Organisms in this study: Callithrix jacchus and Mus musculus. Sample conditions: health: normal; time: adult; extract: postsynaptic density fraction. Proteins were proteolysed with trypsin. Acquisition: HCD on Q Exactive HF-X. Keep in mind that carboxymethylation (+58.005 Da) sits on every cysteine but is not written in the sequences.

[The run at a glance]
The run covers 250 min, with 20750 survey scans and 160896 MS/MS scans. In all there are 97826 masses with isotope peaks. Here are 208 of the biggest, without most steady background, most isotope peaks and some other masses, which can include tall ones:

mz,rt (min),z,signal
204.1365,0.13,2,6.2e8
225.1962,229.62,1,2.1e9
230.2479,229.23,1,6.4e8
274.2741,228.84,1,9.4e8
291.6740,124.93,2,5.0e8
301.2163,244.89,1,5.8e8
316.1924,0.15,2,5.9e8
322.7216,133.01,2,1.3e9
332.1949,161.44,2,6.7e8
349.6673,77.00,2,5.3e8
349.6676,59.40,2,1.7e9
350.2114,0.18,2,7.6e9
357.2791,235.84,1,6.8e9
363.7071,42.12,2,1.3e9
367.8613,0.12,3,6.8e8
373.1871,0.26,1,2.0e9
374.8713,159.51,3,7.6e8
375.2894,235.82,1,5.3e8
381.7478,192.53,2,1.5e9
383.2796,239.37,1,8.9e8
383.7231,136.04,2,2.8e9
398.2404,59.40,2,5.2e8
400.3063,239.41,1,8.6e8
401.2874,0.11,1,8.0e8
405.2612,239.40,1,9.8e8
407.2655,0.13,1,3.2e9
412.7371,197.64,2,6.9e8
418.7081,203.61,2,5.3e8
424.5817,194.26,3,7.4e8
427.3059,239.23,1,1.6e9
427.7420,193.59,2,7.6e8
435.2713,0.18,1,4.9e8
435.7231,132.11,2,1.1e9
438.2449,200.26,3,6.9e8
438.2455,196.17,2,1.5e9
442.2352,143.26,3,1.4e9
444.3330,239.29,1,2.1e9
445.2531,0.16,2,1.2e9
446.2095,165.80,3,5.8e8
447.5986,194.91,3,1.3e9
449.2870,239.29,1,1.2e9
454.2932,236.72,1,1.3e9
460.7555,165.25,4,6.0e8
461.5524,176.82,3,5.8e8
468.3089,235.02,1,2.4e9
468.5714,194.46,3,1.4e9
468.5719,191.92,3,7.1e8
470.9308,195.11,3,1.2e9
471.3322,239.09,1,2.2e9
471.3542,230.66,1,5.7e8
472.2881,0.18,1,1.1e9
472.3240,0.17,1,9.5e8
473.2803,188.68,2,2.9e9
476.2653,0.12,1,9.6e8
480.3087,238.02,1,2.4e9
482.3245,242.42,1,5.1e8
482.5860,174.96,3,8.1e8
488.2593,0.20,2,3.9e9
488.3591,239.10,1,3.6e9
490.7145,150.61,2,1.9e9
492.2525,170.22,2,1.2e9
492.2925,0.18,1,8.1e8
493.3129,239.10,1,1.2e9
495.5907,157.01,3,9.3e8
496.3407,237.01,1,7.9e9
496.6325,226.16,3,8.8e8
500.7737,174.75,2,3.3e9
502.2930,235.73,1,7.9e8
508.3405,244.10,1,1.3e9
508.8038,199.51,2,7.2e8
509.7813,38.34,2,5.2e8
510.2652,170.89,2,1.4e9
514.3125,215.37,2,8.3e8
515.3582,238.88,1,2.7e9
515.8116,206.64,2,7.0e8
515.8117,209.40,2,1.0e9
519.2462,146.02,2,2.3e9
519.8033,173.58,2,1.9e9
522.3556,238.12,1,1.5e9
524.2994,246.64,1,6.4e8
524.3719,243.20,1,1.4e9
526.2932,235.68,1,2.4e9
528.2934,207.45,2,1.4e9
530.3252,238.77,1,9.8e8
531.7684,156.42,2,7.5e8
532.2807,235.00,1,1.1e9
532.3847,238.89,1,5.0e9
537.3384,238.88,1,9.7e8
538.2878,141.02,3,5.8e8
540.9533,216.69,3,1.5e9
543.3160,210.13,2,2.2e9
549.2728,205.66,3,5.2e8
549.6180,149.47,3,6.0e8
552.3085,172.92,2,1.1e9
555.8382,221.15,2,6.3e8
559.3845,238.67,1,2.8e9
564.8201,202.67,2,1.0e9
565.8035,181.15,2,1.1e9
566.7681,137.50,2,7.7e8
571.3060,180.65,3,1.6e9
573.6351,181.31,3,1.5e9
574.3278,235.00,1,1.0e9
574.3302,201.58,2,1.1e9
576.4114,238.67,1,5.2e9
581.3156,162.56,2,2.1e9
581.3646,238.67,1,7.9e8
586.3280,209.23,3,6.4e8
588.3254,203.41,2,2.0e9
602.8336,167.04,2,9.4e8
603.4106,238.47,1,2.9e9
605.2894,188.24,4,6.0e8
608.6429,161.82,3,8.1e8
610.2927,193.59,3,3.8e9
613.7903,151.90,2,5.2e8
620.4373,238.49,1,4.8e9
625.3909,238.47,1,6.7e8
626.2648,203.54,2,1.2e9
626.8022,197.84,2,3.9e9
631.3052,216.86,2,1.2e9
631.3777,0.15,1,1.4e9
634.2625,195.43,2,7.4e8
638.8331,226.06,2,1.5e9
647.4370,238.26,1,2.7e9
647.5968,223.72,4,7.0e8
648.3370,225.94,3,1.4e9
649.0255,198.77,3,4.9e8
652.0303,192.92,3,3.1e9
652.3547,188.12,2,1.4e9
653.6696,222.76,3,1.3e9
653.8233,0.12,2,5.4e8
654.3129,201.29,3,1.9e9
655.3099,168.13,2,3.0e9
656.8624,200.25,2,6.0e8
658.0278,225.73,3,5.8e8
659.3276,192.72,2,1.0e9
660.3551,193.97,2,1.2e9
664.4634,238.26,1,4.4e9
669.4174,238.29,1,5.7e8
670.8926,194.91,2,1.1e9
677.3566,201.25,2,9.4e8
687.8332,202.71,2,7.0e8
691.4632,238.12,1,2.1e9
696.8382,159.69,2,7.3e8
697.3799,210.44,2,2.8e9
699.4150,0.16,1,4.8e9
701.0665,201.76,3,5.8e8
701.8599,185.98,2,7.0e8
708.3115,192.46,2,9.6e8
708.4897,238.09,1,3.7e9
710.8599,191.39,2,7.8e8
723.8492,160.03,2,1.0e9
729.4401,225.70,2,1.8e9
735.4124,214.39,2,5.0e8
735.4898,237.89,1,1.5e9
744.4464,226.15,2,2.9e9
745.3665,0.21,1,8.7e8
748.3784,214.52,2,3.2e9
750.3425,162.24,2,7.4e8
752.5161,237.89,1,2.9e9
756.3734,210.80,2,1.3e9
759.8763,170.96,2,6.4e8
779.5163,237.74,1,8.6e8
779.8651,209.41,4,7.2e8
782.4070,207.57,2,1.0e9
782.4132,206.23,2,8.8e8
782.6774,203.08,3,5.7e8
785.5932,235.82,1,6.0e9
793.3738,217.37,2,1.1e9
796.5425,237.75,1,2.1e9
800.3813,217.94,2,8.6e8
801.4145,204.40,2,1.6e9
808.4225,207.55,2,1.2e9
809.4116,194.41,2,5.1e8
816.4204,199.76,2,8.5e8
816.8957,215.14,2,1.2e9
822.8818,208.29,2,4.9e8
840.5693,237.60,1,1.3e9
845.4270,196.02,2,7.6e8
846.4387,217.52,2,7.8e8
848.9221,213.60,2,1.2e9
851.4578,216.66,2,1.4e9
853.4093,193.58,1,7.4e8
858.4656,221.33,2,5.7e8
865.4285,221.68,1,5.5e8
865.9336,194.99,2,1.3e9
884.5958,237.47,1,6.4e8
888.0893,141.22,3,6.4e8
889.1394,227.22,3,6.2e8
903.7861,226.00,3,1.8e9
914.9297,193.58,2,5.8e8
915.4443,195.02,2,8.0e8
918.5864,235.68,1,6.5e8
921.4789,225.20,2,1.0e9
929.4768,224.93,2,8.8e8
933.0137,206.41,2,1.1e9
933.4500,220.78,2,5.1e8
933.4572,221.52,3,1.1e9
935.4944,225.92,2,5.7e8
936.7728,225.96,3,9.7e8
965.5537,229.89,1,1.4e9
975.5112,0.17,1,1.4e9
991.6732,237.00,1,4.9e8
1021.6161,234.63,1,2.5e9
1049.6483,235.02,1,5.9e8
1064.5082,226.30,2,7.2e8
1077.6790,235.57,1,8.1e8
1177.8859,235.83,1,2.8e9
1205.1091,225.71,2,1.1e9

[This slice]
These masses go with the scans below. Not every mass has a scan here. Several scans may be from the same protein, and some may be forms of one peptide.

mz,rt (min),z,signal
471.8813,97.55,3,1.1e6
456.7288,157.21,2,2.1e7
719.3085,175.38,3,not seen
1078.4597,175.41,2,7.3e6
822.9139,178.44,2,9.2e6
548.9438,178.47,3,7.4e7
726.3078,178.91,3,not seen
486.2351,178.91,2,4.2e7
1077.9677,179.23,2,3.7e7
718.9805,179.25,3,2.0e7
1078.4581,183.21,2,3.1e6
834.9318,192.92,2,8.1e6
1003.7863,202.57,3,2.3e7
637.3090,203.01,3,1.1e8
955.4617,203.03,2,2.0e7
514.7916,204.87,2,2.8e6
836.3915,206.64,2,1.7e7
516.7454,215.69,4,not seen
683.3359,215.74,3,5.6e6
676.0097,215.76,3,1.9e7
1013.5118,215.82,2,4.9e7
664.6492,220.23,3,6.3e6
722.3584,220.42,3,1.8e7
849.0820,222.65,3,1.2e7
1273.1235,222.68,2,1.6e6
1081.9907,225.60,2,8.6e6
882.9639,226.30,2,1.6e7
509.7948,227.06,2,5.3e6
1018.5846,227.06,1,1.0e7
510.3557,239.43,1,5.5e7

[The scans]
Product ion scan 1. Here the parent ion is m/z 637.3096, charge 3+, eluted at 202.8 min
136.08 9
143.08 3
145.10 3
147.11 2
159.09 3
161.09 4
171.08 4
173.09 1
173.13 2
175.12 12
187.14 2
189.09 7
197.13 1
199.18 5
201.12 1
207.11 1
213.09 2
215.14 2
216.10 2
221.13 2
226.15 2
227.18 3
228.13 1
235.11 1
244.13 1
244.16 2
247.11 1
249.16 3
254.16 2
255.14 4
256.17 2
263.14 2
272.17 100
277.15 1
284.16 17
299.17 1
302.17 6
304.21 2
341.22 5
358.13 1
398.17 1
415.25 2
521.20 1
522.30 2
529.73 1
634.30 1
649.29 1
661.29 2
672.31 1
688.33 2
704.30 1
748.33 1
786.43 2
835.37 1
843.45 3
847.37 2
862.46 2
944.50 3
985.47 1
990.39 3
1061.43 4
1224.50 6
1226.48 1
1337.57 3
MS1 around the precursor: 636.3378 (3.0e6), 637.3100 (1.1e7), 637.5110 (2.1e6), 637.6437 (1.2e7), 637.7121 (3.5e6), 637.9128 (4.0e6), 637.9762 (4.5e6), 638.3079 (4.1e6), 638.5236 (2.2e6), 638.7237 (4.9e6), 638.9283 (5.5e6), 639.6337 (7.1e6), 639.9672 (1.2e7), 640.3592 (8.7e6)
Best match: STILYAGNDKWCLDPR
Probability correct: 0.90
Protein: Neurotrimin (NTM, U3F9K1)
Peak identities: 136.08 [imm(Y)], 159.09 [imm(W)], 161.09 [a2], 171.08 [b2-H2O], 175.12 [y1], 187.14 [internal-TI-CO], 189.09 [b2], 197.13 [internal-TI-H2O], 199.18 [internal-IL-CO], 213.09 [internal-DP], 215.14 [internal-TI], 227.18 [internal-IL], 244.13 [internal-DK], 249.16 [internal-LY-CO], 254.16 [y2-H2O], 255.14 [y2-NH3], 272.17 [y2], 277.15 [internal-LY], 284.16 [b3-H2O], 302.17 [b3], 358.13 [internal-AGND], 415.25 [b4], 661.29 [y5], 748.33 [y12²⁺], 847.37 [y6]

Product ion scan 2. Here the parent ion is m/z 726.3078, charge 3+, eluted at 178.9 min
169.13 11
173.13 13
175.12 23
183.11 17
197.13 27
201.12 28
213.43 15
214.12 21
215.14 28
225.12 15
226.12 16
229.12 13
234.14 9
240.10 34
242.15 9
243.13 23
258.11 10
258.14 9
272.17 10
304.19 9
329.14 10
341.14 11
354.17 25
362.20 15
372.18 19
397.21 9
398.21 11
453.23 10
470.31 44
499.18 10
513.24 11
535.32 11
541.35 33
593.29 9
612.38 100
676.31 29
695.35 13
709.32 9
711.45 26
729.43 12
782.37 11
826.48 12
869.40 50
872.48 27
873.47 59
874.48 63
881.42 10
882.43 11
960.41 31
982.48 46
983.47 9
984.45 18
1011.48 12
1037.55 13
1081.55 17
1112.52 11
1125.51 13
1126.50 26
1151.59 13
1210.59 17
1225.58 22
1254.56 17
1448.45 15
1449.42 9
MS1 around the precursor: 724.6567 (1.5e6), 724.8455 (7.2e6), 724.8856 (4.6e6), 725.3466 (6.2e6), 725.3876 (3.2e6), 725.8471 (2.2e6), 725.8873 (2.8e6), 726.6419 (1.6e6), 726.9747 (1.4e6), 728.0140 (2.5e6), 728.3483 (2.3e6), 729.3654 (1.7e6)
Best match: EQSGDYECSASNDVAAPVVR, carrying a sodium ion in place of a proton (+21.982 Da) at an undetermined site
Probability correct: 0.40
Protein: Neurotrimin (NTM, U3F9K1), if the peptide is right
Peak identities: 175.12 [y1], 240.10 [b2-H2O], 242.15 [internal-VAA], 258.11 [b2], 470.31 [y4], 499.18 [b5-H2O], 541.35 [y5], 612.38 [y6], 711.45 [y7], 960.41 [y18²⁺], 1448.45 [b13-H2O]

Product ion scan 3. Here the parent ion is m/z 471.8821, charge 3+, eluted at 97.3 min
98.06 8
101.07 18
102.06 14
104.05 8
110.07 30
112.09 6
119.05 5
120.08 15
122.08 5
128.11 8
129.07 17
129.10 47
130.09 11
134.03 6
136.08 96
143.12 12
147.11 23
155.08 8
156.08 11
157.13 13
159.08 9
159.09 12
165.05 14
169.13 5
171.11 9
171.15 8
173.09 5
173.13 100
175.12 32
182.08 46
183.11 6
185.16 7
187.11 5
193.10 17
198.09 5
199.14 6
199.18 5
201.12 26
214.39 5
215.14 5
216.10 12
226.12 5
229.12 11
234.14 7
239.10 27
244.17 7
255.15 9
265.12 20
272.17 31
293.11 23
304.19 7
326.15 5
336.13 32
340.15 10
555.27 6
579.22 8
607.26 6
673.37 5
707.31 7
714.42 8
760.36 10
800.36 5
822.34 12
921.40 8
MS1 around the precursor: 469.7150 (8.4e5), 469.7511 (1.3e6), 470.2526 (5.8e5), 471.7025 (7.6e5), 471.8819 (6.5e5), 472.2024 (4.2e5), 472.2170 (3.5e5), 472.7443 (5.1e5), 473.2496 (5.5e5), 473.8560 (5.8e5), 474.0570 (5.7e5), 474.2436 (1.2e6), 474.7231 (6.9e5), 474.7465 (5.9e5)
Best match: SIYEVDKQDCR
Probability correct: 0.99
Protein: Actin-related protein 2/3 complex subunit 1A (Arpc1a, Q9R0Q6, Mus musculus)
Peak identities: 101.07 [imm(Q)], 102.06 [imm(E)], 112.09 [imm(R-NH3)], 136.08 [imm(Y)], 173.13 [a2], 175.12 [y1], 183.11 [b2-H2O], 201.12 [b2], 336.13 [y2], 579.22 [y4], 607.26 [y9²⁺], 707.31 [b6], 822.34 [y6], 921.40 [y7]

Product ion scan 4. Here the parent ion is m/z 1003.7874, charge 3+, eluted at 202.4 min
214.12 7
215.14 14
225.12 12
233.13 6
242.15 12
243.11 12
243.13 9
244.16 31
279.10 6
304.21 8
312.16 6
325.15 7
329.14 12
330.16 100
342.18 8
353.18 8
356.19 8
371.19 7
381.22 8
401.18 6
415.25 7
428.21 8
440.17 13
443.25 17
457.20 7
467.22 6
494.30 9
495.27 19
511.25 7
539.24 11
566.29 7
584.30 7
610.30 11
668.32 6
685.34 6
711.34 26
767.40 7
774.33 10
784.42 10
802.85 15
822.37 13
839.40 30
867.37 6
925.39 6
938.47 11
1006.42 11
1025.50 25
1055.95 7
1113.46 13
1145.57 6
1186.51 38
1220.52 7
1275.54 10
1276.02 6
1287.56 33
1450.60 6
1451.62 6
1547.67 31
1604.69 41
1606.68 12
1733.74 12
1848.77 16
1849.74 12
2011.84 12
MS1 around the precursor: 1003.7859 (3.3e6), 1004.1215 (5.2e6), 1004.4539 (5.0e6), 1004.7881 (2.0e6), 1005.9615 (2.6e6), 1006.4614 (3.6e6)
Best match: SIEIQNVDVYDEGPYTCSVQTDNHPK
Probability correct: 0.99
Protein: Neurotrimin (NTM, U3F9K1)
Peak identities: 214.12 [internal-NV], 215.14 [internal-IE-CO], 225.12 [internal-IE-H2O], 242.15 [internal-IQ], 243.11 [internal-QN], 243.13 [internal-IE], 244.16 [y2], 279.10 [internal-YD], 312.16 [b3-H2O], 329.14 [internal-NVD], 330.16 [b3], 342.18 [internal-QNV], 353.18 [internal-EIQ-H2O], 356.19 [internal-IQN], 371.19 [internal-EIQ], 381.22 [y3], 415.25 [a4], 428.21 [internal-NVDV], 443.25 [b4], 457.20 [internal-QNVD], 495.27 [y4], 610.30 [y5], 668.32 [b6-NH3], 685.34 [b6], 711.34 [y6], 774.33 [y13²⁺], 784.42 [b7], 802.85 [y14²⁺], 822.37 [y7-NH3], 839.40 [y7], 867.37 [y15²⁺], 938.47 [y8], 1006.42 [y17²⁺], 1025.50 [y9], 1055.95 [y18²⁺], 1113.46 [y19²⁺], 1186.51 [y10], 1275.54 [y22-NH3²⁺], 1287.56 [y11], 1450.60 [y12], 1547.67 [y13], 1604.69 [y14], 1733.74 [y15], 1848.77 [y16], 2011.84 [y17]

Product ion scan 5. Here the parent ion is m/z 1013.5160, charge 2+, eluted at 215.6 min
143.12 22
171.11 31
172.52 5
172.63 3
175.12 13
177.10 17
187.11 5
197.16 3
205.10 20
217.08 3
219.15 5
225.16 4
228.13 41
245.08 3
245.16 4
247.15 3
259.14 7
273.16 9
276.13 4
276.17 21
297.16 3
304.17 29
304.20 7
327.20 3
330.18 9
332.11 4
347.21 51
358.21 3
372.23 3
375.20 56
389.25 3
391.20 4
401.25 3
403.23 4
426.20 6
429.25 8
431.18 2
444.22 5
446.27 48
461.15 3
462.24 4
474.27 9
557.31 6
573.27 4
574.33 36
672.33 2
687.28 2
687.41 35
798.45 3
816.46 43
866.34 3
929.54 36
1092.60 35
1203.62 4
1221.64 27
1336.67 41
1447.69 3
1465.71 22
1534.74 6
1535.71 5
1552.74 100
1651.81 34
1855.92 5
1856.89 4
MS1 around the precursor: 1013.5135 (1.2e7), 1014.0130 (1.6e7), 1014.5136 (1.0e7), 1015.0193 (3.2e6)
Best match: AVGFVSEDEYLEIQGITR
Probability correct: 0.90
Protein: Neurotrimin (NTM, U3F9K1)
Peak identities: 143.12 [a2], 171.11 [b2], 175.12 [y1], 177.10 [internal-GF-CO], 187.11 [internal-VS], 205.10 [internal-GF], 217.08 [internal-SE], 219.15 [internal-FV-CO], 228.13 [b3], 245.08 [internal-ED], 247.15 [internal-FV], 259.14 [y2-NH3], 276.17 [y2], 304.17 [internal-VGF], 332.11 [internal-SED], 347.21 [a4], 375.20 [b4], 389.25 [y3], 391.20 [internal-GFVS], 403.23 [internal-VGFV], 431.18 [internal-VSED], 446.27 [y4], 461.15 [internal-SEDE], 474.27 [b5], 557.31 [y5-NH3], 574.33 [y5], 672.33 [b7-H2O], 687.41 [y6], 798.45 [y7-H2O], 816.46 [y7], 929.54 [y8], 1092.60 [y9], 1221.64 [y10], 1336.67 [y11], 1465.71 [y12], 1534.74 [y13-H2O], 1535.71 [y13-NH3], 1552.74 [y13], 1651.81 [y14]

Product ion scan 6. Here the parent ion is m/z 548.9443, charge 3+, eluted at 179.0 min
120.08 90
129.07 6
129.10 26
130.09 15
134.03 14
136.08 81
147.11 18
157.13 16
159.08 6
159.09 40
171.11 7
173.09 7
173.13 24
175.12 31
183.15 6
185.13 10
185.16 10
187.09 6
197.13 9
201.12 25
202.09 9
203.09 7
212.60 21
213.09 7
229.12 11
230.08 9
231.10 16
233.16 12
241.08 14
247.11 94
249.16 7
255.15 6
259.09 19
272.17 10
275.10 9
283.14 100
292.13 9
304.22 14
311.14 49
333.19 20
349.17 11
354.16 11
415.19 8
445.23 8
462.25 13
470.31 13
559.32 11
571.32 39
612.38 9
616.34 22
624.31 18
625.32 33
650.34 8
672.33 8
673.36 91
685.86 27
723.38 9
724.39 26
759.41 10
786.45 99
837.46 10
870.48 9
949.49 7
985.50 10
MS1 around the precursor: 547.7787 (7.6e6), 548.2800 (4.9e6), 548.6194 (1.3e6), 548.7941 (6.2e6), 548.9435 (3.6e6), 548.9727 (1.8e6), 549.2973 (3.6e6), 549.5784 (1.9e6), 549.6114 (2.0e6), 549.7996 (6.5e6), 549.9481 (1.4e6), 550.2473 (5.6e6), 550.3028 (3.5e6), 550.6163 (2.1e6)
Best match: CIATGRPEPTVTWR
Probability correct: 0.75
Protein: Neurotrimin (NTM, U3F9K1), if the peptide is right
Peak identities: 134.03 [a1], 159.09 [imm(W)], 175.12 [y1], 247.11 [a2], 275.10 [b2], 625.32 [internal-PEPTVT], 650.34 [y11²⁺], 685.86 [y12²⁺], 759.41 [y6], 985.50 [y8]

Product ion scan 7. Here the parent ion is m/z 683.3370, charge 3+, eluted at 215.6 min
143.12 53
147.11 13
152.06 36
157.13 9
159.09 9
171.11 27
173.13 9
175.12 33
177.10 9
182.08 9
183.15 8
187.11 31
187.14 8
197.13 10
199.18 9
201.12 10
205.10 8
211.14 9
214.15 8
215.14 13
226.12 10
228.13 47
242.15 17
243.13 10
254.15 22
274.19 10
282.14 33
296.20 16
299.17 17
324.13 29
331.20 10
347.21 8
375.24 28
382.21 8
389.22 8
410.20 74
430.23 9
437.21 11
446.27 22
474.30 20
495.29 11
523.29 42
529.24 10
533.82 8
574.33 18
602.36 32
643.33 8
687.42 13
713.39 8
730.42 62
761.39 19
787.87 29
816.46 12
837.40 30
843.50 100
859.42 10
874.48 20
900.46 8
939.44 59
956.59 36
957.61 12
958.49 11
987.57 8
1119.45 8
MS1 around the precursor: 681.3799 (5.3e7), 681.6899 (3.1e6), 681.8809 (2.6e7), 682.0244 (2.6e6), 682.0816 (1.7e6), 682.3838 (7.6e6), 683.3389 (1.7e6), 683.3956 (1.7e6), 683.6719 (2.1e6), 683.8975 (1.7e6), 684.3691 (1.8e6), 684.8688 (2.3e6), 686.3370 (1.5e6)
Against scan 5, this peptide measures about 21.97 Da heavier. Shared peaks include scan 5's b2, b3, y1, y4, y5, y6 and y7.
Best match: AVGFVSEDEYLEIQGITR with a sodium ion in place of a proton (+21.982 Da) (unlocalised)
Probability correct: 0.90
Protein: Neurotrimin (NTM, U3F9K1)
Peak identities: 143.12 [a2], 171.11 [b2], 175.12 [y1], 228.13 [b3], 299.17 [internal-IQG], 446.27 [y4], 574.33 [y5], 687.42 [y6], 787.87 [y13²⁺], 816.46 [y7], 837.40 [y14²⁺], 939.44 [y16²⁺], 1119.45 [b10]

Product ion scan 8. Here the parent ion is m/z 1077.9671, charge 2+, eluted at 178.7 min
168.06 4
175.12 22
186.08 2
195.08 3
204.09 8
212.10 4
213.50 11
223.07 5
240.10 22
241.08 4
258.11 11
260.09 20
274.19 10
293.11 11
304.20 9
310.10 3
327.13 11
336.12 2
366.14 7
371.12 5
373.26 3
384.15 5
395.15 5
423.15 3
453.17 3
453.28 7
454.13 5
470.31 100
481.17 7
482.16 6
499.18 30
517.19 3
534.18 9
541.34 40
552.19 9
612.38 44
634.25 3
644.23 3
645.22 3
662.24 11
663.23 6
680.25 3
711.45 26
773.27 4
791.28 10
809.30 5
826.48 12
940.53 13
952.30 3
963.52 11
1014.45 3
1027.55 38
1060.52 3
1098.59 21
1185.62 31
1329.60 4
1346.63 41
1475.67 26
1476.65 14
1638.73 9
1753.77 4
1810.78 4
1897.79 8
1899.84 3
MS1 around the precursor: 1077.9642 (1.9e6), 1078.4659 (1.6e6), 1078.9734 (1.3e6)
Best match: EQSGDYECSASNDVAAPVVR
Probability correct: 0.99
Protein: Neurotrimin (NTM, U3F9K1)
Peak identities: 175.12 [y1], 240.10 [b2-H2O], 241.08 [b2-NH3], 258.11 [b2], 260.09 [internal-SGD], 274.19 [y2], 293.11 [internal-YE], 327.13 [b3-H2O], 336.12 [internal-GDY], 373.26 [y3], 384.15 [b4-H2O], 453.28 [y4-NH3], 454.13 [internal-YEC], 470.31 [y4], 499.18 [b5-H2O], 517.19 [b5], 541.34 [y5], 612.38 [y6], 662.24 [b6-H2O], 663.23 [b6-NH3], 680.25 [b6], 711.45 [y7], 791.28 [b7-H2O], 809.30 [b7], 826.48 [y8], 940.53 [y9], 952.30 [b8-H2O], 1027.55 [y10], 1098.59 [y11], 1185.62 [y12], 1329.60 [y13-NH3], 1346.63 [y13], 1475.67 [y14], 1638.73 [y15], 1753.77 [y16], 1810.78 [y17], 1897.79 [y18]

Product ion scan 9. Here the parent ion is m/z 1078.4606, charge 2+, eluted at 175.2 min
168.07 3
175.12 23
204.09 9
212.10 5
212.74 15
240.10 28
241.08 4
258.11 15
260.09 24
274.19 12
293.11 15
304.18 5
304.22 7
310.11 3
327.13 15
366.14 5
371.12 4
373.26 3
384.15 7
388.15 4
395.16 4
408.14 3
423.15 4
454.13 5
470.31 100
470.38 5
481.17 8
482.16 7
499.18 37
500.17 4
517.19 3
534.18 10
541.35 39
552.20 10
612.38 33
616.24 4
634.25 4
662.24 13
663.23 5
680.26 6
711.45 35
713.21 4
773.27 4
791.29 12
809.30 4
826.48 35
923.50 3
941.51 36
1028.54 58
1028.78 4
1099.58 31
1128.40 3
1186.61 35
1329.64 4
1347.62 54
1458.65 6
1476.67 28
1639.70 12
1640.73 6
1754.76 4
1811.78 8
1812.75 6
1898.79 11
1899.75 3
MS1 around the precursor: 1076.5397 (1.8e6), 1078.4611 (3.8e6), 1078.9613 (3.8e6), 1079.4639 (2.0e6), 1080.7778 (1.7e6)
Relative to scan 8, the neutral mass is about 0.99 Da heavier. The peaks in common include that scan's y1, y2, y3, y4, y5, y6, y7 and y8. Moved by the same mass: that scan's y9 to 941.51, y10 to 1028.54, y11 to 1099.58, y12 to 1186.61, y13 to 1347.62.
Best match: EQSGDYECSASN(+0.98)DVAAPVVR
Probability correct: 0.99
Protein: Neurotrimin (NTM, U3F9K1)
Peak identities: 175.12 [y1], 240.10 [b2-H2O], 241.08 [b2-NH3], 258.11 [b2], 260.09 [internal-SGD], 274.19 [y2], 293.11 [internal-YE], 327.13 [b3-H2O], 373.26 [y3], 384.15 [b4-H2O], 423.15 [internal-SGDY], 454.13 [internal-YEC], 470.31 [y4], 499.18 [b5-H2O], 517.19 [b5], 541.35 [y5], 612.38 [y6], 662.24 [b6-H2O], 663.23 [b6-NH3], 680.26 [b6], 711.45 [y7], 791.29 [b7-H2O], 809.30 [b7], 826.48 [y8], 923.50 [y9-H2O], 941.51 [y9], 1028.54 [y10], 1099.58 [y11], 1186.61 [y12], 1347.62 [y13], 1458.65 [y14-H2O], 1476.67 [y14], 1639.70 [y15], 1754.76 [y16], 1811.78 [y17], 1898.79 [y18]

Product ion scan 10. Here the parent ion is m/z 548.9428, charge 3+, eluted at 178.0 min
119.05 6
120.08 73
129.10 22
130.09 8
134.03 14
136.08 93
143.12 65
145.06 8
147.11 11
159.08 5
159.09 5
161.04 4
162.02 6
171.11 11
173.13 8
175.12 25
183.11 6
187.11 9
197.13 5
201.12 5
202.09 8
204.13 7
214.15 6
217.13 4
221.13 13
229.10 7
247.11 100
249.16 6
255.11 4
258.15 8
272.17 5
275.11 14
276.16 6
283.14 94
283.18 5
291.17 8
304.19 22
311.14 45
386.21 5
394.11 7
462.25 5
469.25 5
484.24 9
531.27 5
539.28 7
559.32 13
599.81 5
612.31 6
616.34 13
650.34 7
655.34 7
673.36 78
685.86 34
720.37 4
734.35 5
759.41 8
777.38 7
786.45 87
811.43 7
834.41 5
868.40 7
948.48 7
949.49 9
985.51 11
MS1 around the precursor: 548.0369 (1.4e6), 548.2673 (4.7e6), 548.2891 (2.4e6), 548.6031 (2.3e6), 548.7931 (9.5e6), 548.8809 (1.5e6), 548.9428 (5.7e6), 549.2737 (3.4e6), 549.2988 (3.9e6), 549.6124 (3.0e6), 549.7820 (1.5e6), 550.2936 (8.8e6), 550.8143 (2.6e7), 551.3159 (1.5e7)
Best match: CIATGRPEPTVTWR
Probability correct: 0.85
Protein: Neurotrimin (NTM, U3F9K1)
Peak identities: 134.03 [a1], 159.09 [imm(W)], 175.12 [y1], 247.11 [a2], 275.11 [b2], 386.21 [internal-ATGR], 462.25 [y3], 599.81 [y10²⁺], 650.34 [y11²⁺], 685.86 [y12²⁺], 759.41 [y6], 868.40 [b8-H2O], 985.51 [y8]

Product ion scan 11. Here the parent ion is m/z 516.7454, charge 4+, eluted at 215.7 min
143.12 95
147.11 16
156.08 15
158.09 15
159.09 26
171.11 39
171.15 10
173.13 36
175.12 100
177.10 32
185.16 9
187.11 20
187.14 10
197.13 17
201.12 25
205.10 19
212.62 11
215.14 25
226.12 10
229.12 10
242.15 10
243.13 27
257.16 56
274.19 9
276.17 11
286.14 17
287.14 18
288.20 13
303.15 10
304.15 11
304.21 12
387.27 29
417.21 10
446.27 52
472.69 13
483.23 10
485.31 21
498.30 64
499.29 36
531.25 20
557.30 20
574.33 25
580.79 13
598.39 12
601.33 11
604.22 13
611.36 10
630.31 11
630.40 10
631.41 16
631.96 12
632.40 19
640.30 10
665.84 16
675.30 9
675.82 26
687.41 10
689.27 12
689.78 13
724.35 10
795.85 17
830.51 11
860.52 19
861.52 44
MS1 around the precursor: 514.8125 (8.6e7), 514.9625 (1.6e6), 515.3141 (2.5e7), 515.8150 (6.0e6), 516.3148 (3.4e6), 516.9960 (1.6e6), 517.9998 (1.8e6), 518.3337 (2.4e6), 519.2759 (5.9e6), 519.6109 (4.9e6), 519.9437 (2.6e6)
Best match: AVGFVSEDEYLEIQGITR + a calcium ion in place of two protons (+37.947 Da) (site open)
Probability correct: 0.40
Protein: Neurotrimin (NTM, U3F9K1), if the peptide is right
Peak identities: 143.12 [a2], 158.09 [y1-NH3], 171.11 [b2], 175.12 [y1], 276.17 [y2], 446.27 [y4], 557.30 [y5-NH3], 574.33 [y5], 687.41 [y6], 795.85 [y13²⁺]

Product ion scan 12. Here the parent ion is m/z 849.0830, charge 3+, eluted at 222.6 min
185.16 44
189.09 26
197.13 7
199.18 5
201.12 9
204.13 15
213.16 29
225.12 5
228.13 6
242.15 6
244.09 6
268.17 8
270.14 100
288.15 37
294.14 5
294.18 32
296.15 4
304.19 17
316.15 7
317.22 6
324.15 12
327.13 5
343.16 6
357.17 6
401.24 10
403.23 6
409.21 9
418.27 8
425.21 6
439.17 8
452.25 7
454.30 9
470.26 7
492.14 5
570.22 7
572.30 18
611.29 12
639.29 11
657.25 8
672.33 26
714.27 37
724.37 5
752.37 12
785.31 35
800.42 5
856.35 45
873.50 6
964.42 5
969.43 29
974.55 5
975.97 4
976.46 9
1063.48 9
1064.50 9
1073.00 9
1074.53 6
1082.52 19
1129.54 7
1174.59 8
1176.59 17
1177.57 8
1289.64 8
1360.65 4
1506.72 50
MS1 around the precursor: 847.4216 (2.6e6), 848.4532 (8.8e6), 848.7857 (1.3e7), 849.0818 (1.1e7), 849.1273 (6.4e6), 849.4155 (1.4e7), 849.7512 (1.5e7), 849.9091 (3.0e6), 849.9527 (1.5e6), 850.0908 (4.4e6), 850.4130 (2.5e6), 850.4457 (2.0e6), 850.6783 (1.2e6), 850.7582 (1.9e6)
Best match: STVLSLDWHPNNVLLAAGSCDFK
Probability correct: 0.99
Protein: Actin-related protein 2/3 complex subunit 1A (Arpc1a, Q9R0Q6, Mus musculus) (or a close relative)
Peak identities: 185.16 [internal-VL-CO], 189.09 [b2], 201.12 [internal-TV], 213.16 [internal-VL], 270.14 [b3-H2O], 288.15 [b3], 294.18 [y2], 296.15 [internal-WH-CO], 316.15 [internal-SLD], 324.15 [internal-WH], 401.24 [b4], 409.21 [y3], 425.21 [internal-PNNV], 439.17 [internal-DWH], 470.26 [b5-H2O], 570.22 [y4], 657.25 [y5], 714.27 [y6], 785.31 [y7], 856.35 [y8], 969.43 [y9], 1064.50 [y10-H2O], 1073.00 [y19²⁺], 1082.52 [y10], 1129.54 [y20²⁺], 1506.72 [y14]

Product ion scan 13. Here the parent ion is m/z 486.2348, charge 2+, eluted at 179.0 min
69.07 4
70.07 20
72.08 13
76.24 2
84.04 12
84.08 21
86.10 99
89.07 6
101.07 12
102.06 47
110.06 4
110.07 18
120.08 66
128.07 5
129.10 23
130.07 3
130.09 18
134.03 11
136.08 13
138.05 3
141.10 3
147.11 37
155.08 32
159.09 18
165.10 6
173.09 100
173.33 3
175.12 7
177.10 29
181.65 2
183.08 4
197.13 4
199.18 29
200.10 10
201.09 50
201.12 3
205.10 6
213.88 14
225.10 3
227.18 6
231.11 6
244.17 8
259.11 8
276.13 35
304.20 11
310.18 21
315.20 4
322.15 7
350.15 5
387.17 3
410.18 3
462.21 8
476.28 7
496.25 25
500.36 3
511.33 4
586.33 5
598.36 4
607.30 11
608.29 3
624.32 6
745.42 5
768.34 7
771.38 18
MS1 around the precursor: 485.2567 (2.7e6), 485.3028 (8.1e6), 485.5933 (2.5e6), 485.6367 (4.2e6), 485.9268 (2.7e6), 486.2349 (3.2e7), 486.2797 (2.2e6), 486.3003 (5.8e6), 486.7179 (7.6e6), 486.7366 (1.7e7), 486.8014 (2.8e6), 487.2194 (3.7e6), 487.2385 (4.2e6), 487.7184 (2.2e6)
Best match: AEFQWYK
Probability correct: 0.98
Protein: Neurotrimin (NTM, U3F9K1)
Peak identities: 84.04 [imm(E-H2O)], 84.08 [imm(K-NH3)], 101.07 [imm(Q)], 102.06 [imm(E)], 120.08 [imm(F)], 129.10 [y1-H2O], 130.09 [y1-NH3], 136.08 [imm(Y)], 147.11 [y1], 159.09 [imm(W)], 173.09 [a2], 183.08 [b2-H2O], 201.09 [b2], 310.18 [y2], 462.21 [internal-FQW], 496.25 [y3], 624.32 [y4], 771.38 [y5]

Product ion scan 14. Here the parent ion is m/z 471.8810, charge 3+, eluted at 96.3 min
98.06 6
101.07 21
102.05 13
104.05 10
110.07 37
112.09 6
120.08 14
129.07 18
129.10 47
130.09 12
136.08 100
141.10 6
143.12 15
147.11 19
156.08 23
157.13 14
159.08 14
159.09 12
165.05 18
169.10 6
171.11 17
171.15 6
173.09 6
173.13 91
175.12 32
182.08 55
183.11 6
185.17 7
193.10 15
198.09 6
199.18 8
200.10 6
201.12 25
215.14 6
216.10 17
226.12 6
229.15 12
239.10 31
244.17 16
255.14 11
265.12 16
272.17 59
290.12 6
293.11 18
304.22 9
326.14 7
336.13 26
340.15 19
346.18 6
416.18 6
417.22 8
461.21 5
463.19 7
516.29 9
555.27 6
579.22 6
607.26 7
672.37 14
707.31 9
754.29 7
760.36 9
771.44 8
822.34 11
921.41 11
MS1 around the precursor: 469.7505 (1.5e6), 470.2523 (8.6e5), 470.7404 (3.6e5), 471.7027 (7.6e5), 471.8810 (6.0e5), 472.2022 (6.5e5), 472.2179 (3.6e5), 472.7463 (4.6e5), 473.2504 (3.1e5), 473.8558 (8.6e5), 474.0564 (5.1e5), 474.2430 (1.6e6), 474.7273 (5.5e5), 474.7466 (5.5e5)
Same precursor as scan 3. Recurring here: scan 3's b2, y1, y2, y4, y6, y7 and y9²⁺.
Best match: SIYEVDKQDCR
Probability correct: 0.99
Protein: Actin-related protein 2/3 complex subunit 1A (Arpc1a, Q9R0Q6, Mus musculus)
Peak identities: 101.07 [imm(Q)], 102.05 [imm(E)], 112.09 [imm(R-NH3)], 136.08 [imm(Y)], 173.13 [a2], 175.12 [y1], 183.11 [b2-H2O], 201.12 [b2], 290.12 [y4²⁺], 336.13 [y2], 461.21 [y7²⁺], 579.22 [y4], 607.26 [y9²⁺], 707.31 [y5], 822.34 [y6], 921.41 [y7]

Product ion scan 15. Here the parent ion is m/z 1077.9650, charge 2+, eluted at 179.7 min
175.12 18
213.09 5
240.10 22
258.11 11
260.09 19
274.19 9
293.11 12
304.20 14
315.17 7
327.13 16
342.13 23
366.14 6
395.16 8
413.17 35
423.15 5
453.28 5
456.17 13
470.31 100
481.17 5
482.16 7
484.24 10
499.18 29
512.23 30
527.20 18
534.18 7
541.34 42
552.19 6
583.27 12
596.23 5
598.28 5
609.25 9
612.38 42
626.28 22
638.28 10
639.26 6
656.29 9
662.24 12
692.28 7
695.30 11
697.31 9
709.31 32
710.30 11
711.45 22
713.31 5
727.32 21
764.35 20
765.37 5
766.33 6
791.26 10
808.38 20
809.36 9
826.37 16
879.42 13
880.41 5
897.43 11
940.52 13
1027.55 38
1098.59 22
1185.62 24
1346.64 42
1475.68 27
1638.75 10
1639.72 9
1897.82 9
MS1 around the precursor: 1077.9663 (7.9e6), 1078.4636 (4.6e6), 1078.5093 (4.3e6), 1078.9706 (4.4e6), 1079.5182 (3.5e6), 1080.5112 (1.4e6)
Same precursor as scan 8. Shared peaks include that scan's y9, y10, y11, y12, y13, y14, y15 and y18.
Best match: EQSGDYECSASNDVAAPVVR
Probability correct: 0.99
Protein: Neurotrimin (NTM, U3F9K1)
Peak identities: 175.12 [y1], 240.10 [b2-H2O], 258.11 [b2], 260.09 [internal-SGD], 274.19 [y2], 293.11 [internal-YE], 327.13 [b3-H2O], 423.15 [internal-SGDY], 453.28 [y4-NH3], 470.31 [y4], 499.18 [b5-H2O], 541.34 [y5], 612.38 [y6], 662.24 [b6-H2O], 711.45 [y7], 940.52 [y9], 1027.55 [y10], 1098.59 [y11], 1185.62 [y12], 1346.64 [y13], 1475.68 [y14], 1638.75 [y15], 1897.82 [y18]

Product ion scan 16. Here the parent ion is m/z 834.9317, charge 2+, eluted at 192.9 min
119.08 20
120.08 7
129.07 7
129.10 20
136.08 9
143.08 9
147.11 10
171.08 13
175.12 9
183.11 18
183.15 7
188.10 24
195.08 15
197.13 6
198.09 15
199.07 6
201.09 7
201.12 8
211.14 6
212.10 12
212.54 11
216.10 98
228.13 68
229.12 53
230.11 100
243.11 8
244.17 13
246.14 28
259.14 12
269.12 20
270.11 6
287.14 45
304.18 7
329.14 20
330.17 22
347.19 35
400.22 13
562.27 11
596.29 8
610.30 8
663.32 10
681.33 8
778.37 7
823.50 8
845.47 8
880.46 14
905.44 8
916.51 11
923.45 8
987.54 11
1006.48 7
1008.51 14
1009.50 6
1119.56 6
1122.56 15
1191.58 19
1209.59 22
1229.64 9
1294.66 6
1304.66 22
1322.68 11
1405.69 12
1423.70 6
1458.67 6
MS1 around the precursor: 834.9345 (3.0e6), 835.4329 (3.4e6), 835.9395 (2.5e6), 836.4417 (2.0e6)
Best match: NTALETLHQNSITQV
Probability correct: 0.99
Protein: Actin-related protein 2/3 complex subunit 1A (Arpc1a, Q9R0Q6, Mus musculus)
Peak identities: 183.11 [internal-SI-H2O], 188.10 [a2], 198.09 [b2-H2O], 199.07 [b2-NH3], 201.12 [internal-SI], 212.10 [internal-TQ-H2O], 216.10 [b2], 228.13 [y2-H2O], 229.12 [y2-NH3], 230.11 [internal-TQ], 246.14 [y2], 259.14 [a3], 270.11 [b3-NH3], 287.14 [b3], 330.17 [y3-NH3], 347.19 [y3], 400.22 [b4], 596.29 [b11-H2O²⁺], 880.46 [b8], 1008.51 [b9], 1122.56 [b10], 1191.58 [b11-H2O], 1209.59 [b11], 1304.66 [b12-H2O], 1322.68 [b12], 1405.69 [b13-H2O], 1423.70 [b13]

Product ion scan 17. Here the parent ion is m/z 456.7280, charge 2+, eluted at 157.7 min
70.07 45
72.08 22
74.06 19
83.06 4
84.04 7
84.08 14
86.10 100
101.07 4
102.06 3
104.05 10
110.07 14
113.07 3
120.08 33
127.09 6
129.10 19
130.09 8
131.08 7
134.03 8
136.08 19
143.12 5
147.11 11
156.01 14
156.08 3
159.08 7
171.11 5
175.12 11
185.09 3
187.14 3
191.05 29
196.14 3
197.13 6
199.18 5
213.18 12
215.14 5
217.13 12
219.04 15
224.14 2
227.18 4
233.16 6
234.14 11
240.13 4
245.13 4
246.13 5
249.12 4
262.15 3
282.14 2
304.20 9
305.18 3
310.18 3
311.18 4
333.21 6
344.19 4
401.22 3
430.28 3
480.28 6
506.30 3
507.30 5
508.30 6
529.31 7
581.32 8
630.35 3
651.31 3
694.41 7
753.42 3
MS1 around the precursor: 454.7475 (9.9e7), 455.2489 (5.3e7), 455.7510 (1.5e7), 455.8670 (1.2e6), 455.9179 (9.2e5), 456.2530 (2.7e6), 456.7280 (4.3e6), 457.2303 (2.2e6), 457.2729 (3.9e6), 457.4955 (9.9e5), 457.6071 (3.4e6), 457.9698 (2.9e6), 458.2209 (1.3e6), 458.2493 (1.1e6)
Best match: GCLTFVSK
Probability correct: 0.99
Protein: Actin-related protein 2/3 complex subunit 1A (Arpc1a, Q9R0Q6, Mus musculus)
Peak identities: 72.08 [imm(V)], 74.06 [imm(T)], 84.08 [imm(K-NH3)], 86.10 [imm(L/I)], 120.08 [imm(F)], 129.10 [y1-H2O], 130.09 [y1-NH3], 147.11 [y1], 187.14 [internal-LT-CO], 191.05 [a2], 197.13 [internal-LT-H2O], 215.14 [internal-LT], 219.04 [b2], 234.14 [y2], 249.12 [internal-TF], 333.21 [y3], 480.28 [y4], 581.32 [y5], 694.41 [y6]

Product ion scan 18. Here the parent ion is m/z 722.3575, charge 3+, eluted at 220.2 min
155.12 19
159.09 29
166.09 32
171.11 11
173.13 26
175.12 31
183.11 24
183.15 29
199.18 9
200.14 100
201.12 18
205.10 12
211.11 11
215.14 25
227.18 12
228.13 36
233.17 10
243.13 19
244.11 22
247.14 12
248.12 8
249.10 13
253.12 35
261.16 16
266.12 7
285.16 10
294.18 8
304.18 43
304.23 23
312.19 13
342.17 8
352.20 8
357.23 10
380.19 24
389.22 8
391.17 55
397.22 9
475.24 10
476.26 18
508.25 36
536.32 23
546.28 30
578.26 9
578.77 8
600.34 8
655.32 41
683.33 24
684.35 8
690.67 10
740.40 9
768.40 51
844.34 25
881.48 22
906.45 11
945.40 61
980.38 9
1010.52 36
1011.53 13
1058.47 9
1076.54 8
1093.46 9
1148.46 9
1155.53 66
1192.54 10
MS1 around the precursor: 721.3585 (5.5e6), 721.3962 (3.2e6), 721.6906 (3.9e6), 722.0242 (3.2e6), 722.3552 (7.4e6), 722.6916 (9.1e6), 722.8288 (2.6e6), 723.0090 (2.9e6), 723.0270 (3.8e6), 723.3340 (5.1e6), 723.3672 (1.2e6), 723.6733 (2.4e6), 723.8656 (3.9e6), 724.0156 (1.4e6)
Best match: (+42.01)-SLHQFLLEPITCHAWNR
Probability correct: 0.99
Protein: Actin-related protein 2/3 complex subunit 1A (Arpc1a, Q9R0Q6, Mus musculus)
Peak identities: 159.09 [imm(W)], 175.12 [y1], 199.18 [internal-LL-CO], 215.14 [a2], 227.18 [internal-LL], 233.17 [internal-FL-CO], 243.13 [b2], 261.16 [internal-FL], 266.12 [internal-HQ], 294.18 [internal-PIT-H2O], 312.19 [internal-PIT], 342.17 [y5²⁺], 352.20 [a3], 380.19 [b3], 389.22 [internal-QFL], 475.24 [y3], 508.25 [b4], 546.28 [y4], 578.26 [y9²⁺], 655.32 [b5], 683.33 [y5], 740.40 [a6], 768.40 [b6], 844.34 [y6], 881.48 [b7], 945.40 [y7], 1010.52 [b8], 1058.47 [y8], 1155.53 [y9]

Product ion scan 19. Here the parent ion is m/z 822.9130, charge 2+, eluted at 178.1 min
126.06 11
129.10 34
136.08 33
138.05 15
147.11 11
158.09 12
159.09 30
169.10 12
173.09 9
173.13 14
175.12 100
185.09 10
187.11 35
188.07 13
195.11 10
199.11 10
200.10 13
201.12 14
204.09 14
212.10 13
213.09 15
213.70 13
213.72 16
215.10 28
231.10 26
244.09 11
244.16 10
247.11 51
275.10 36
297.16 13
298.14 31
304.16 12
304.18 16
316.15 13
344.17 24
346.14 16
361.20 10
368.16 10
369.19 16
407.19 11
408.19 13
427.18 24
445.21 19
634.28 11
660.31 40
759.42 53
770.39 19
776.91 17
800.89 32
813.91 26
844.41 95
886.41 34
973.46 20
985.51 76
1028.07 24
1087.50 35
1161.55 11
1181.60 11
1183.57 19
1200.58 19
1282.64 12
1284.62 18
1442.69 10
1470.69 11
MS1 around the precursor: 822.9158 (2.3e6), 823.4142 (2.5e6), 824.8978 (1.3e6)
Same neutral mass as scan 10, in a different charge state and at about the same time. Shared peaks include scan 10's b2, y1, y6 and y8.
Best match: CIATGRPEPTVTWR
Probability correct: 0.99
Protein: Neurotrimin (NTM, U3F9K1)
Peak identities: 158.09 [y1-NH3], 159.09 [imm(W)], 173.09 [internal-AT], 173.13 [internal-TV-CO], 175.12 [y1], 199.11 [internal-PT], 201.12 [internal-TV], 247.11 [a2], 275.10 [b2], 344.17 [y2-NH3], 346.14 [b3], 361.20 [y2], 660.31 [b6], 759.42 [y6], 813.91 [precursor-H2O²⁺], 886.41 [b8], 985.51 [y8], 1181.60 [y10-NH3], 1183.57 [b11], 1282.64 [y11-NH3], 1284.62 [b12], 1470.69 [b13]

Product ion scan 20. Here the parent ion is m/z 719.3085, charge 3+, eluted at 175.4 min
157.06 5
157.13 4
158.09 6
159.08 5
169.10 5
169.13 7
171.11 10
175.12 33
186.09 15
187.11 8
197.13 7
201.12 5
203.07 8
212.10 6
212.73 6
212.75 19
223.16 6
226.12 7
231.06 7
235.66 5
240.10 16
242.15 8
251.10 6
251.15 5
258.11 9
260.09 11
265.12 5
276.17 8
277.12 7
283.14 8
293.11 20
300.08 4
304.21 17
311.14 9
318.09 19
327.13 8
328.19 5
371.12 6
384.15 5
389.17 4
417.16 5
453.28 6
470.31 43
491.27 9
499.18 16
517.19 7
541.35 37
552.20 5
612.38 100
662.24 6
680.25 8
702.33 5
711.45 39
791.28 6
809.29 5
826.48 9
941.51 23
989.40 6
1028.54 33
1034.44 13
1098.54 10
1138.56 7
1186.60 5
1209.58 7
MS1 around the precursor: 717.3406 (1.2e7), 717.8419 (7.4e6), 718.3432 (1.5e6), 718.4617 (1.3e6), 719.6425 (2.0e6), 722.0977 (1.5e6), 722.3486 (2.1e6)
Same neutral mass as scan 9, in a different charge state and at about the same time. The peaks in common include scan 9's y4, y5, y6, y7, y8, y9, y10 and y12.
Best match: EQSGDYECSASN(+0.98)DVAAPVVR
Probability correct: 0.99
Protein: Neurotrimin (NTM, U3F9K1)
Peak identities: 158.09 [y1-NH3], 159.08 [internal-SA], 169.10 [internal-AP], 169.13 [internal-PV-CO], 171.11 [internal-VA], 175.12 [y1], 197.13 [internal-PV], 203.07 [internal-SN(+0.98)], 231.06 [internal-N(+0.98)D], 235.66 [y4²⁺], 240.10 [b2-H2O], 242.15 [internal-VAA], 258.11 [b2], 260.09 [internal-SGD], 265.12 [internal-YE-CO], 293.11 [internal-YE], 300.08 [internal-SN(+0.98)D-H2O], 318.09 [internal-SN(+0.98)D], 327.13 [b3-H2O], 384.15 [b4-H2O], 417.16 [internal-SN(+0.98)DV], 453.28 [y4-NH3], 470.31 [y4], 499.18 [b5-H2O], 517.19 [b5], 541.35 [y5], 612.38 [y6], 662.24 [b6-H2O], 680.25 [b6], 711.45 [y7], 791.28 [b7-H2O], 809.29 [b7], 826.48 [y8], 941.51 [y9], 1028.54 [y10], 1186.60 [y12]

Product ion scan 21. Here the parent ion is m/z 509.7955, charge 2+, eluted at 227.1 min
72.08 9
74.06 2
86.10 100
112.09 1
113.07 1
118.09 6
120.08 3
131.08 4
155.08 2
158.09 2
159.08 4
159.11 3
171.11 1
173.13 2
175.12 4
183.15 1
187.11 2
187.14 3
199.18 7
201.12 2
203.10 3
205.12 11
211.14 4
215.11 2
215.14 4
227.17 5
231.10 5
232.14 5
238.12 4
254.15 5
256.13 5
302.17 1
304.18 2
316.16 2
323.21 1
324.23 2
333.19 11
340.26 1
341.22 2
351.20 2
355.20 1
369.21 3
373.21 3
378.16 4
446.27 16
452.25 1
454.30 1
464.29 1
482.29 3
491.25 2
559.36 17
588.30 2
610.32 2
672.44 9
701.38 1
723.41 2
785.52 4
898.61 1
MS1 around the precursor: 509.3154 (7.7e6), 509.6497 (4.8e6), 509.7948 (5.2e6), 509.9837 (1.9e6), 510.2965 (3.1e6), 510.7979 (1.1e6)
Best match: TEFLPLLSV
Probability correct: 0.85
Protein: Actin-related protein 2/3 complex subunit 1A (Arpc1a, Q9R0Q6, Mus musculus)
Peak identities: 72.08 [imm(V)], 74.06 [a1], 86.10 [imm(L/I)], 118.09 [y1], 120.08 [imm(F)], 173.13 [internal-LS-CO], 183.15 [internal-LP-CO], 187.11 [y2-H2O], 199.18 [internal-LL-CO], 201.12 [internal-LS], 203.10 [a2], 205.12 [y2], 211.14 [internal-LP], 227.17 [internal-LL], 231.10 [b2], 324.23 [internal-LPL], 378.16 [b3], 491.25 [b4], 588.30 [b5], 701.38 [b6]

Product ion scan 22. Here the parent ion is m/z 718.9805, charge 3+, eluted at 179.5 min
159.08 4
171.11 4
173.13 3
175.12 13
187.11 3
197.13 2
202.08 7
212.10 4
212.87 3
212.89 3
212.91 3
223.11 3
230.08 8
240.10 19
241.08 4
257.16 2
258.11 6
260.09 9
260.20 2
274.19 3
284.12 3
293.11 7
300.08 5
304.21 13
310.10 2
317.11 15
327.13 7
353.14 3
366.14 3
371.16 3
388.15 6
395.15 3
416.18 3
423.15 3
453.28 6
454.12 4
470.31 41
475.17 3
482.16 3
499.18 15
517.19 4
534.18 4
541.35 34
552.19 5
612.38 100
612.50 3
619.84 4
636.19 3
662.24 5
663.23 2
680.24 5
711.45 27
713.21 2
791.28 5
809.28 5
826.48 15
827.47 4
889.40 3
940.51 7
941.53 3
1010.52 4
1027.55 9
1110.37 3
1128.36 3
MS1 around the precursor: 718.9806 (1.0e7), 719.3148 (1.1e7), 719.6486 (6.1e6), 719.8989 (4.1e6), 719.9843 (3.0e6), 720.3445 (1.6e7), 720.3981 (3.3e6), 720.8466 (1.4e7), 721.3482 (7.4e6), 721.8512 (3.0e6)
The same neutral mass as scan 8, in a different charge state. Shared peaks include scan 8's y1, y2, y4, y5, y6, y7, y8 and y10.
Best match: EQSGDYECSASNDVAAPVVR
Probability correct: 0.99
Protein: Neurotrimin (NTM, U3F9K1)
Peak identities: 159.08 [internal-SA], 171.11 [internal-VA], 175.12 [y1], 197.13 [internal-PV], 202.08 [internal-SN], 230.08 [internal-ND], 240.10 [b2-H2O], 241.08 [b2-NH3], 257.16 [y2-NH3], 258.11 [b2], 260.09 [internal-SGD], 274.19 [y2], 293.11 [internal-YE], 317.11 [internal-SND], 327.13 [b3-H2O], 388.15 [internal-QSGD], 416.18 [internal-SNDV], 423.15 [internal-SGDY], 453.28 [y4-NH3], 454.12 [internal-YEC], 470.31 [y4], 499.18 [b5-H2O], 517.19 [b5], 541.35 [y5], 612.38 [y6], 662.24 [b6-H2O], 680.24 [b6], 711.45 [y7], 791.28 [b7-H2O], 809.28 [b7], 826.48 [y8], 940.51 [y9], 1010.52 [y10-NH3], 1027.55 [y10], 1110.37 [b10-H2O], 1128.36 [b10]

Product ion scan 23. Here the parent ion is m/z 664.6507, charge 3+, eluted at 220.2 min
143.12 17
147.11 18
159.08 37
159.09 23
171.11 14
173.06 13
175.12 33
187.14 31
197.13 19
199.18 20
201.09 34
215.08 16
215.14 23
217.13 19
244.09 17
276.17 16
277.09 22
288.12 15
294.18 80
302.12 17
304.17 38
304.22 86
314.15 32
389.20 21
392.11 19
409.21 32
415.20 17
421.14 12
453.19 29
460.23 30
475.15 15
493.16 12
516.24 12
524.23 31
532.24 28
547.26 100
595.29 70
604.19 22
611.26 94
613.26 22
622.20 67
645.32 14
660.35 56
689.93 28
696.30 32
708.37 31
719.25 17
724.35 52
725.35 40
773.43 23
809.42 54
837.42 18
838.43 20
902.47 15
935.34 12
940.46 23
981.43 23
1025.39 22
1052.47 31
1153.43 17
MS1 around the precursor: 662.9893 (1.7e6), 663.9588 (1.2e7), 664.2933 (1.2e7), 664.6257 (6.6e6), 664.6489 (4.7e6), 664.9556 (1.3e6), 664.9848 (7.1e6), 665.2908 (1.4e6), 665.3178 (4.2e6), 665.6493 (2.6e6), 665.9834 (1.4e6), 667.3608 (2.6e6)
Best match: KFCTTGIDGAMTIWDFK
Probability correct: 0.90
Protein: Actin-related protein 2/3 complex subunit 1A (Arpc1a, Q9R0Q6, Mus musculus)
Peak identities: 147.11 [y1], 159.09 [imm(W)], 244.09 [internal-DGA], 276.17 [b2], 294.18 [y2], 409.21 [y3], 415.20 [internal-IWD], 421.14 [internal-CTTG], 516.24 [internal-TIWD], 595.29 [y4], 696.30 [b6], 708.37 [y5], 809.42 [y6], 940.46 [y7], 981.43 [b9], 1052.47 [b10]

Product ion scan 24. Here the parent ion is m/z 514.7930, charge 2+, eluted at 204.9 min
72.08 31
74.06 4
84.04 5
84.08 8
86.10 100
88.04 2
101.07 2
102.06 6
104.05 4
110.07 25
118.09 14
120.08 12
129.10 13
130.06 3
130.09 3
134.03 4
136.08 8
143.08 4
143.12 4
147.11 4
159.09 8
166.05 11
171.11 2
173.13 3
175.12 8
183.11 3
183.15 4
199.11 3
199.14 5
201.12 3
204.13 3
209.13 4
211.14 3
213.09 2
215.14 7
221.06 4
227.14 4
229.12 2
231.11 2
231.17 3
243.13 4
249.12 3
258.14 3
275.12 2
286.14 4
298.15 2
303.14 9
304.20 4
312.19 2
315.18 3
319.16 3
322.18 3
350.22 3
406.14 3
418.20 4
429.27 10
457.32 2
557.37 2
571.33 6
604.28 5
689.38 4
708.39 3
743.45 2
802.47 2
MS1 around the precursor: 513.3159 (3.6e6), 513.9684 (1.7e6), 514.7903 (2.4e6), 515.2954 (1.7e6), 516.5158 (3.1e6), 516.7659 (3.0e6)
Best match: DGIWKPTLV
Probability correct: 0.60
Protein: Actin-related protein 2/3 complex subunit 1A (Arpc1a, Q9R0Q6, Mus musculus), if the peptide is right
Peak identities: 72.08 [imm(V)], 74.06 [imm(T)], 84.08 [imm(K-NH3)], 86.10 [imm(L/I)], 88.04 [a1], 118.09 [y1], 143.12 [internal-GI-CO], 159.09 [imm(W)], 171.11 [internal-GI], 199.11 [internal-PT], 215.14 [internal-TL], 231.17 [y2], 258.14 [a3], 286.14 [b3], 312.19 [internal-PTL], 315.18 [internal-WK], 429.27 [y4], 557.37 [y5], 743.45 [y6]

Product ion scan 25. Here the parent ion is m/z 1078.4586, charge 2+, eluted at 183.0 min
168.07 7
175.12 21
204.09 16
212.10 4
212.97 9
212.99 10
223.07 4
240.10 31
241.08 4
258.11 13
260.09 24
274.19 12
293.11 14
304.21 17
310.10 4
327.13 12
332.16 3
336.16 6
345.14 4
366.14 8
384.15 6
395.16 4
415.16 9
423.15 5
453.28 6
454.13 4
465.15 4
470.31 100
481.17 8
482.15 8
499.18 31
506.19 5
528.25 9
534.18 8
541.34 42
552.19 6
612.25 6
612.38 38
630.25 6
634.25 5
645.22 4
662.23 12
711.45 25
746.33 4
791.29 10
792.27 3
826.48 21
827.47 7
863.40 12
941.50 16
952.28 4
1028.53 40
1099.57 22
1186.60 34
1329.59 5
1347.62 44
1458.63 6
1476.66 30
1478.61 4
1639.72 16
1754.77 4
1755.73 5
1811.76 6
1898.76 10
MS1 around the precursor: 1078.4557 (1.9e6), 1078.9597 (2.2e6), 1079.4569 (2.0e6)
The same neutral mass as scan 20, in a different charge state, but 8 min later. Shared peaks include scan 20's y4, y5, y6, y7, y8, y9, y10 and y12.
Best match: EQSGDYECSASN(+0.98)DVAAPVVR
Probability correct: 0.99
Protein: Neurotrimin (NTM, U3F9K1)
Peak identities: 175.12 [y1], 240.10 [b2-H2O], 241.08 [b2-NH3], 258.11 [b2], 260.09 [internal-SGD], 274.19 [y2], 293.11 [internal-YE], 327.13 [b3-H2O], 345.14 [b3], 384.15 [b4-H2O], 423.15 [internal-SGDY], 453.28 [y4-NH3], 454.13 [internal-YEC], 470.31 [y4], 499.18 [b5-H2O], 541.34 [y5], 612.38 [y6], 711.45 [y7], 791.29 [b7-H2O], 792.27 [b7-NH3], 826.48 [y8], 941.50 [y9], 1028.53 [y10], 1099.57 [y11], 1186.60 [y12], 1347.62 [y13], 1476.66 [y14], 1639.72 [y15], 1811.76 [y17]

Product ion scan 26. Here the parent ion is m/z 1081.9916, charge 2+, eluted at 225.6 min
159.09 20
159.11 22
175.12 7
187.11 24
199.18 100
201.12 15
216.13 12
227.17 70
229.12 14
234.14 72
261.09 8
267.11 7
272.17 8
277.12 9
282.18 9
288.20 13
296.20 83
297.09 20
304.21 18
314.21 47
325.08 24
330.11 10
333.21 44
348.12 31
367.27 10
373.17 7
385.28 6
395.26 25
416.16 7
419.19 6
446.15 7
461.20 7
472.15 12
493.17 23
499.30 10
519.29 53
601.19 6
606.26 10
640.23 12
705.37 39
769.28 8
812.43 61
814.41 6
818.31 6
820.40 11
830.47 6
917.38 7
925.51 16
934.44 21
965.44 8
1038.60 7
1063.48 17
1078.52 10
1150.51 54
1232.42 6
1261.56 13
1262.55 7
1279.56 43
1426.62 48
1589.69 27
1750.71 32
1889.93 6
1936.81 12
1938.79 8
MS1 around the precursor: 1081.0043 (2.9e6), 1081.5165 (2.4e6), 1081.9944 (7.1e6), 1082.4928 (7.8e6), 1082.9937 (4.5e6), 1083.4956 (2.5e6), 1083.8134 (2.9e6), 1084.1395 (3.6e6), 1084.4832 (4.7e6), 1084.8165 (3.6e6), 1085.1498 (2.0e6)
Best match: LISVCYFESENDWWVSK
Probability correct: 0.99
Protein: Actin-related protein 2/3 complex subunit 1A (Arpc1a, Q9R0Q6, Mus musculus)
Peak identities: 159.09 [imm(W)], 159.11 [internal-SV-CO], 187.11 [internal-SV], 199.18 [a2], 201.12 [internal-IS], 216.13 [y2-H2O], 227.17 [b2], 234.14 [y2], 261.09 [internal-VC], 277.12 [internal-FE], 296.20 [b3-H2O], 297.09 [internal-CY-CO], 314.21 [b3], 325.08 [internal-CY], 330.11 [internal-SVC-H2O], 333.21 [y3], 348.12 [internal-SVC], 395.26 [b4-H2O], 416.16 [internal-NDW], 446.15 [internal-SEND], 472.15 [internal-CYF], 519.29 [y4], 601.19 [internal-CYFE], 705.37 [y5], 820.40 [y6], 934.44 [y7], 1063.48 [y8], 1150.51 [y9], 1279.56 [y10], 1426.62 [y11], 1589.69 [y12], 1750.71 [y13], 1936.81 [y15]

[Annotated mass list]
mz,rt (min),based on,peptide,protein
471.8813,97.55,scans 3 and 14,SIYEVDKQDCR,Arpc1a
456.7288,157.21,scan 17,GCLTFVSK,Arpc1a
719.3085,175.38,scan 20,EQSGDYECSASN(+0.98)DVAAPVVR,NTM
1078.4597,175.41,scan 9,EQSGDYECSASN(+0.98)DVAAPVVR,NTM
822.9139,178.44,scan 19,CIATGRPEPTVTWR,NTM
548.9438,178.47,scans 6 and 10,CIATGRPEPTVTWR,NTM
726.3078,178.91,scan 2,EQSGDYECSASNDVAAPVVR + a sodium ion in place of a proton (+21.982 Da) (site open) (only a guess),"NTM, if the peptide is right"
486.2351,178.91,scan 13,AEFQWYK,NTM
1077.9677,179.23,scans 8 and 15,EQSGDYECSASNDVAAPVVR,NTM
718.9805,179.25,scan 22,EQSGDYECSASNDVAAPVVR,NTM
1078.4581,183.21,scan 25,EQSGDYECSASN(+0.98)DVAAPVVR,NTM
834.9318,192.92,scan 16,NTALETLHQNSITQV,Arpc1a
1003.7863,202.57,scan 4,SIEIQNVDVYDEGPYTCSVQTDNHPK,NTM
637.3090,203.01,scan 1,STILYAGNDKWCLDPR,NTM
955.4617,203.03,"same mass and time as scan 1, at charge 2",STILYAGNDKWCLDPR,NTM
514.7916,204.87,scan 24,DGIWKPTLV (uncertain),"Arpc1a, if the peptide is right"
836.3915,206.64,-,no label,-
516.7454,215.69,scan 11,AVGFVSEDEYLEIQGITR with a calcium ion in place of two protons (+37.947 Da) (unlocalised) (only a guess),"NTM, if the peptide is right"
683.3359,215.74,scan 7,AVGFVSEDEYLEIQGITR with a sodium ion in place of a proton (+21.982 Da) (unlocalised),NTM
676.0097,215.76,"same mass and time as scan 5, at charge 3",AVGFVSEDEYLEIQGITR,NTM
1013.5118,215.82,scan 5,AVGFVSEDEYLEIQGITR,NTM
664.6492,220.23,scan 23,KFCTTGIDGAMTIWDFK,Arpc1a
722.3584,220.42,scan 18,(+42.01)-SLHQFLLEPITCHAWNR,Arpc1a
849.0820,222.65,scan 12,STVLSLDWHPNNVLLAAGSCDFK,Arpc1a (or a close relative)
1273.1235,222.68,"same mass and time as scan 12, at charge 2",STVLSLDWHPNNVLLAAGSCDFK,Arpc1a (or a close relative)
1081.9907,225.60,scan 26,LISVCYFESENDWWVSK,Arpc1a
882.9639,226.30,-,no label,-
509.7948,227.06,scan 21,TEFLPLLSV,Arpc1a
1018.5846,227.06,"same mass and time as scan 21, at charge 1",TEFLPLLSV,Arpc1a
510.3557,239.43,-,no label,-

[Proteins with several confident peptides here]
- Scans 1, 4, 5, 7, 8, 9, 10, 13, 15, 19, 20, 22 and 25: 6 peptides of Neurotrimin (NTM, U3F9K1). These scans cover residues 72-87, 99-124, 157-170, 176-213 and 251-257 of its 367 residues. Scans 2, 6 and 11 may belong here too.
- Scans 3, 12, 14, 16, 17, 18, 21, 23 and 26: 8 peptides of Actin-related protein 2/3 complex subunit 1A (Arpc1a, Q9R0Q6, Mus musculus). These scans cover residues 2-18, 119-135, 143-165, 244-252, 278-285 and 316-358 of its 370 residues. 1 of the peptides could also come from a close relative. Scan 24 may belong here too.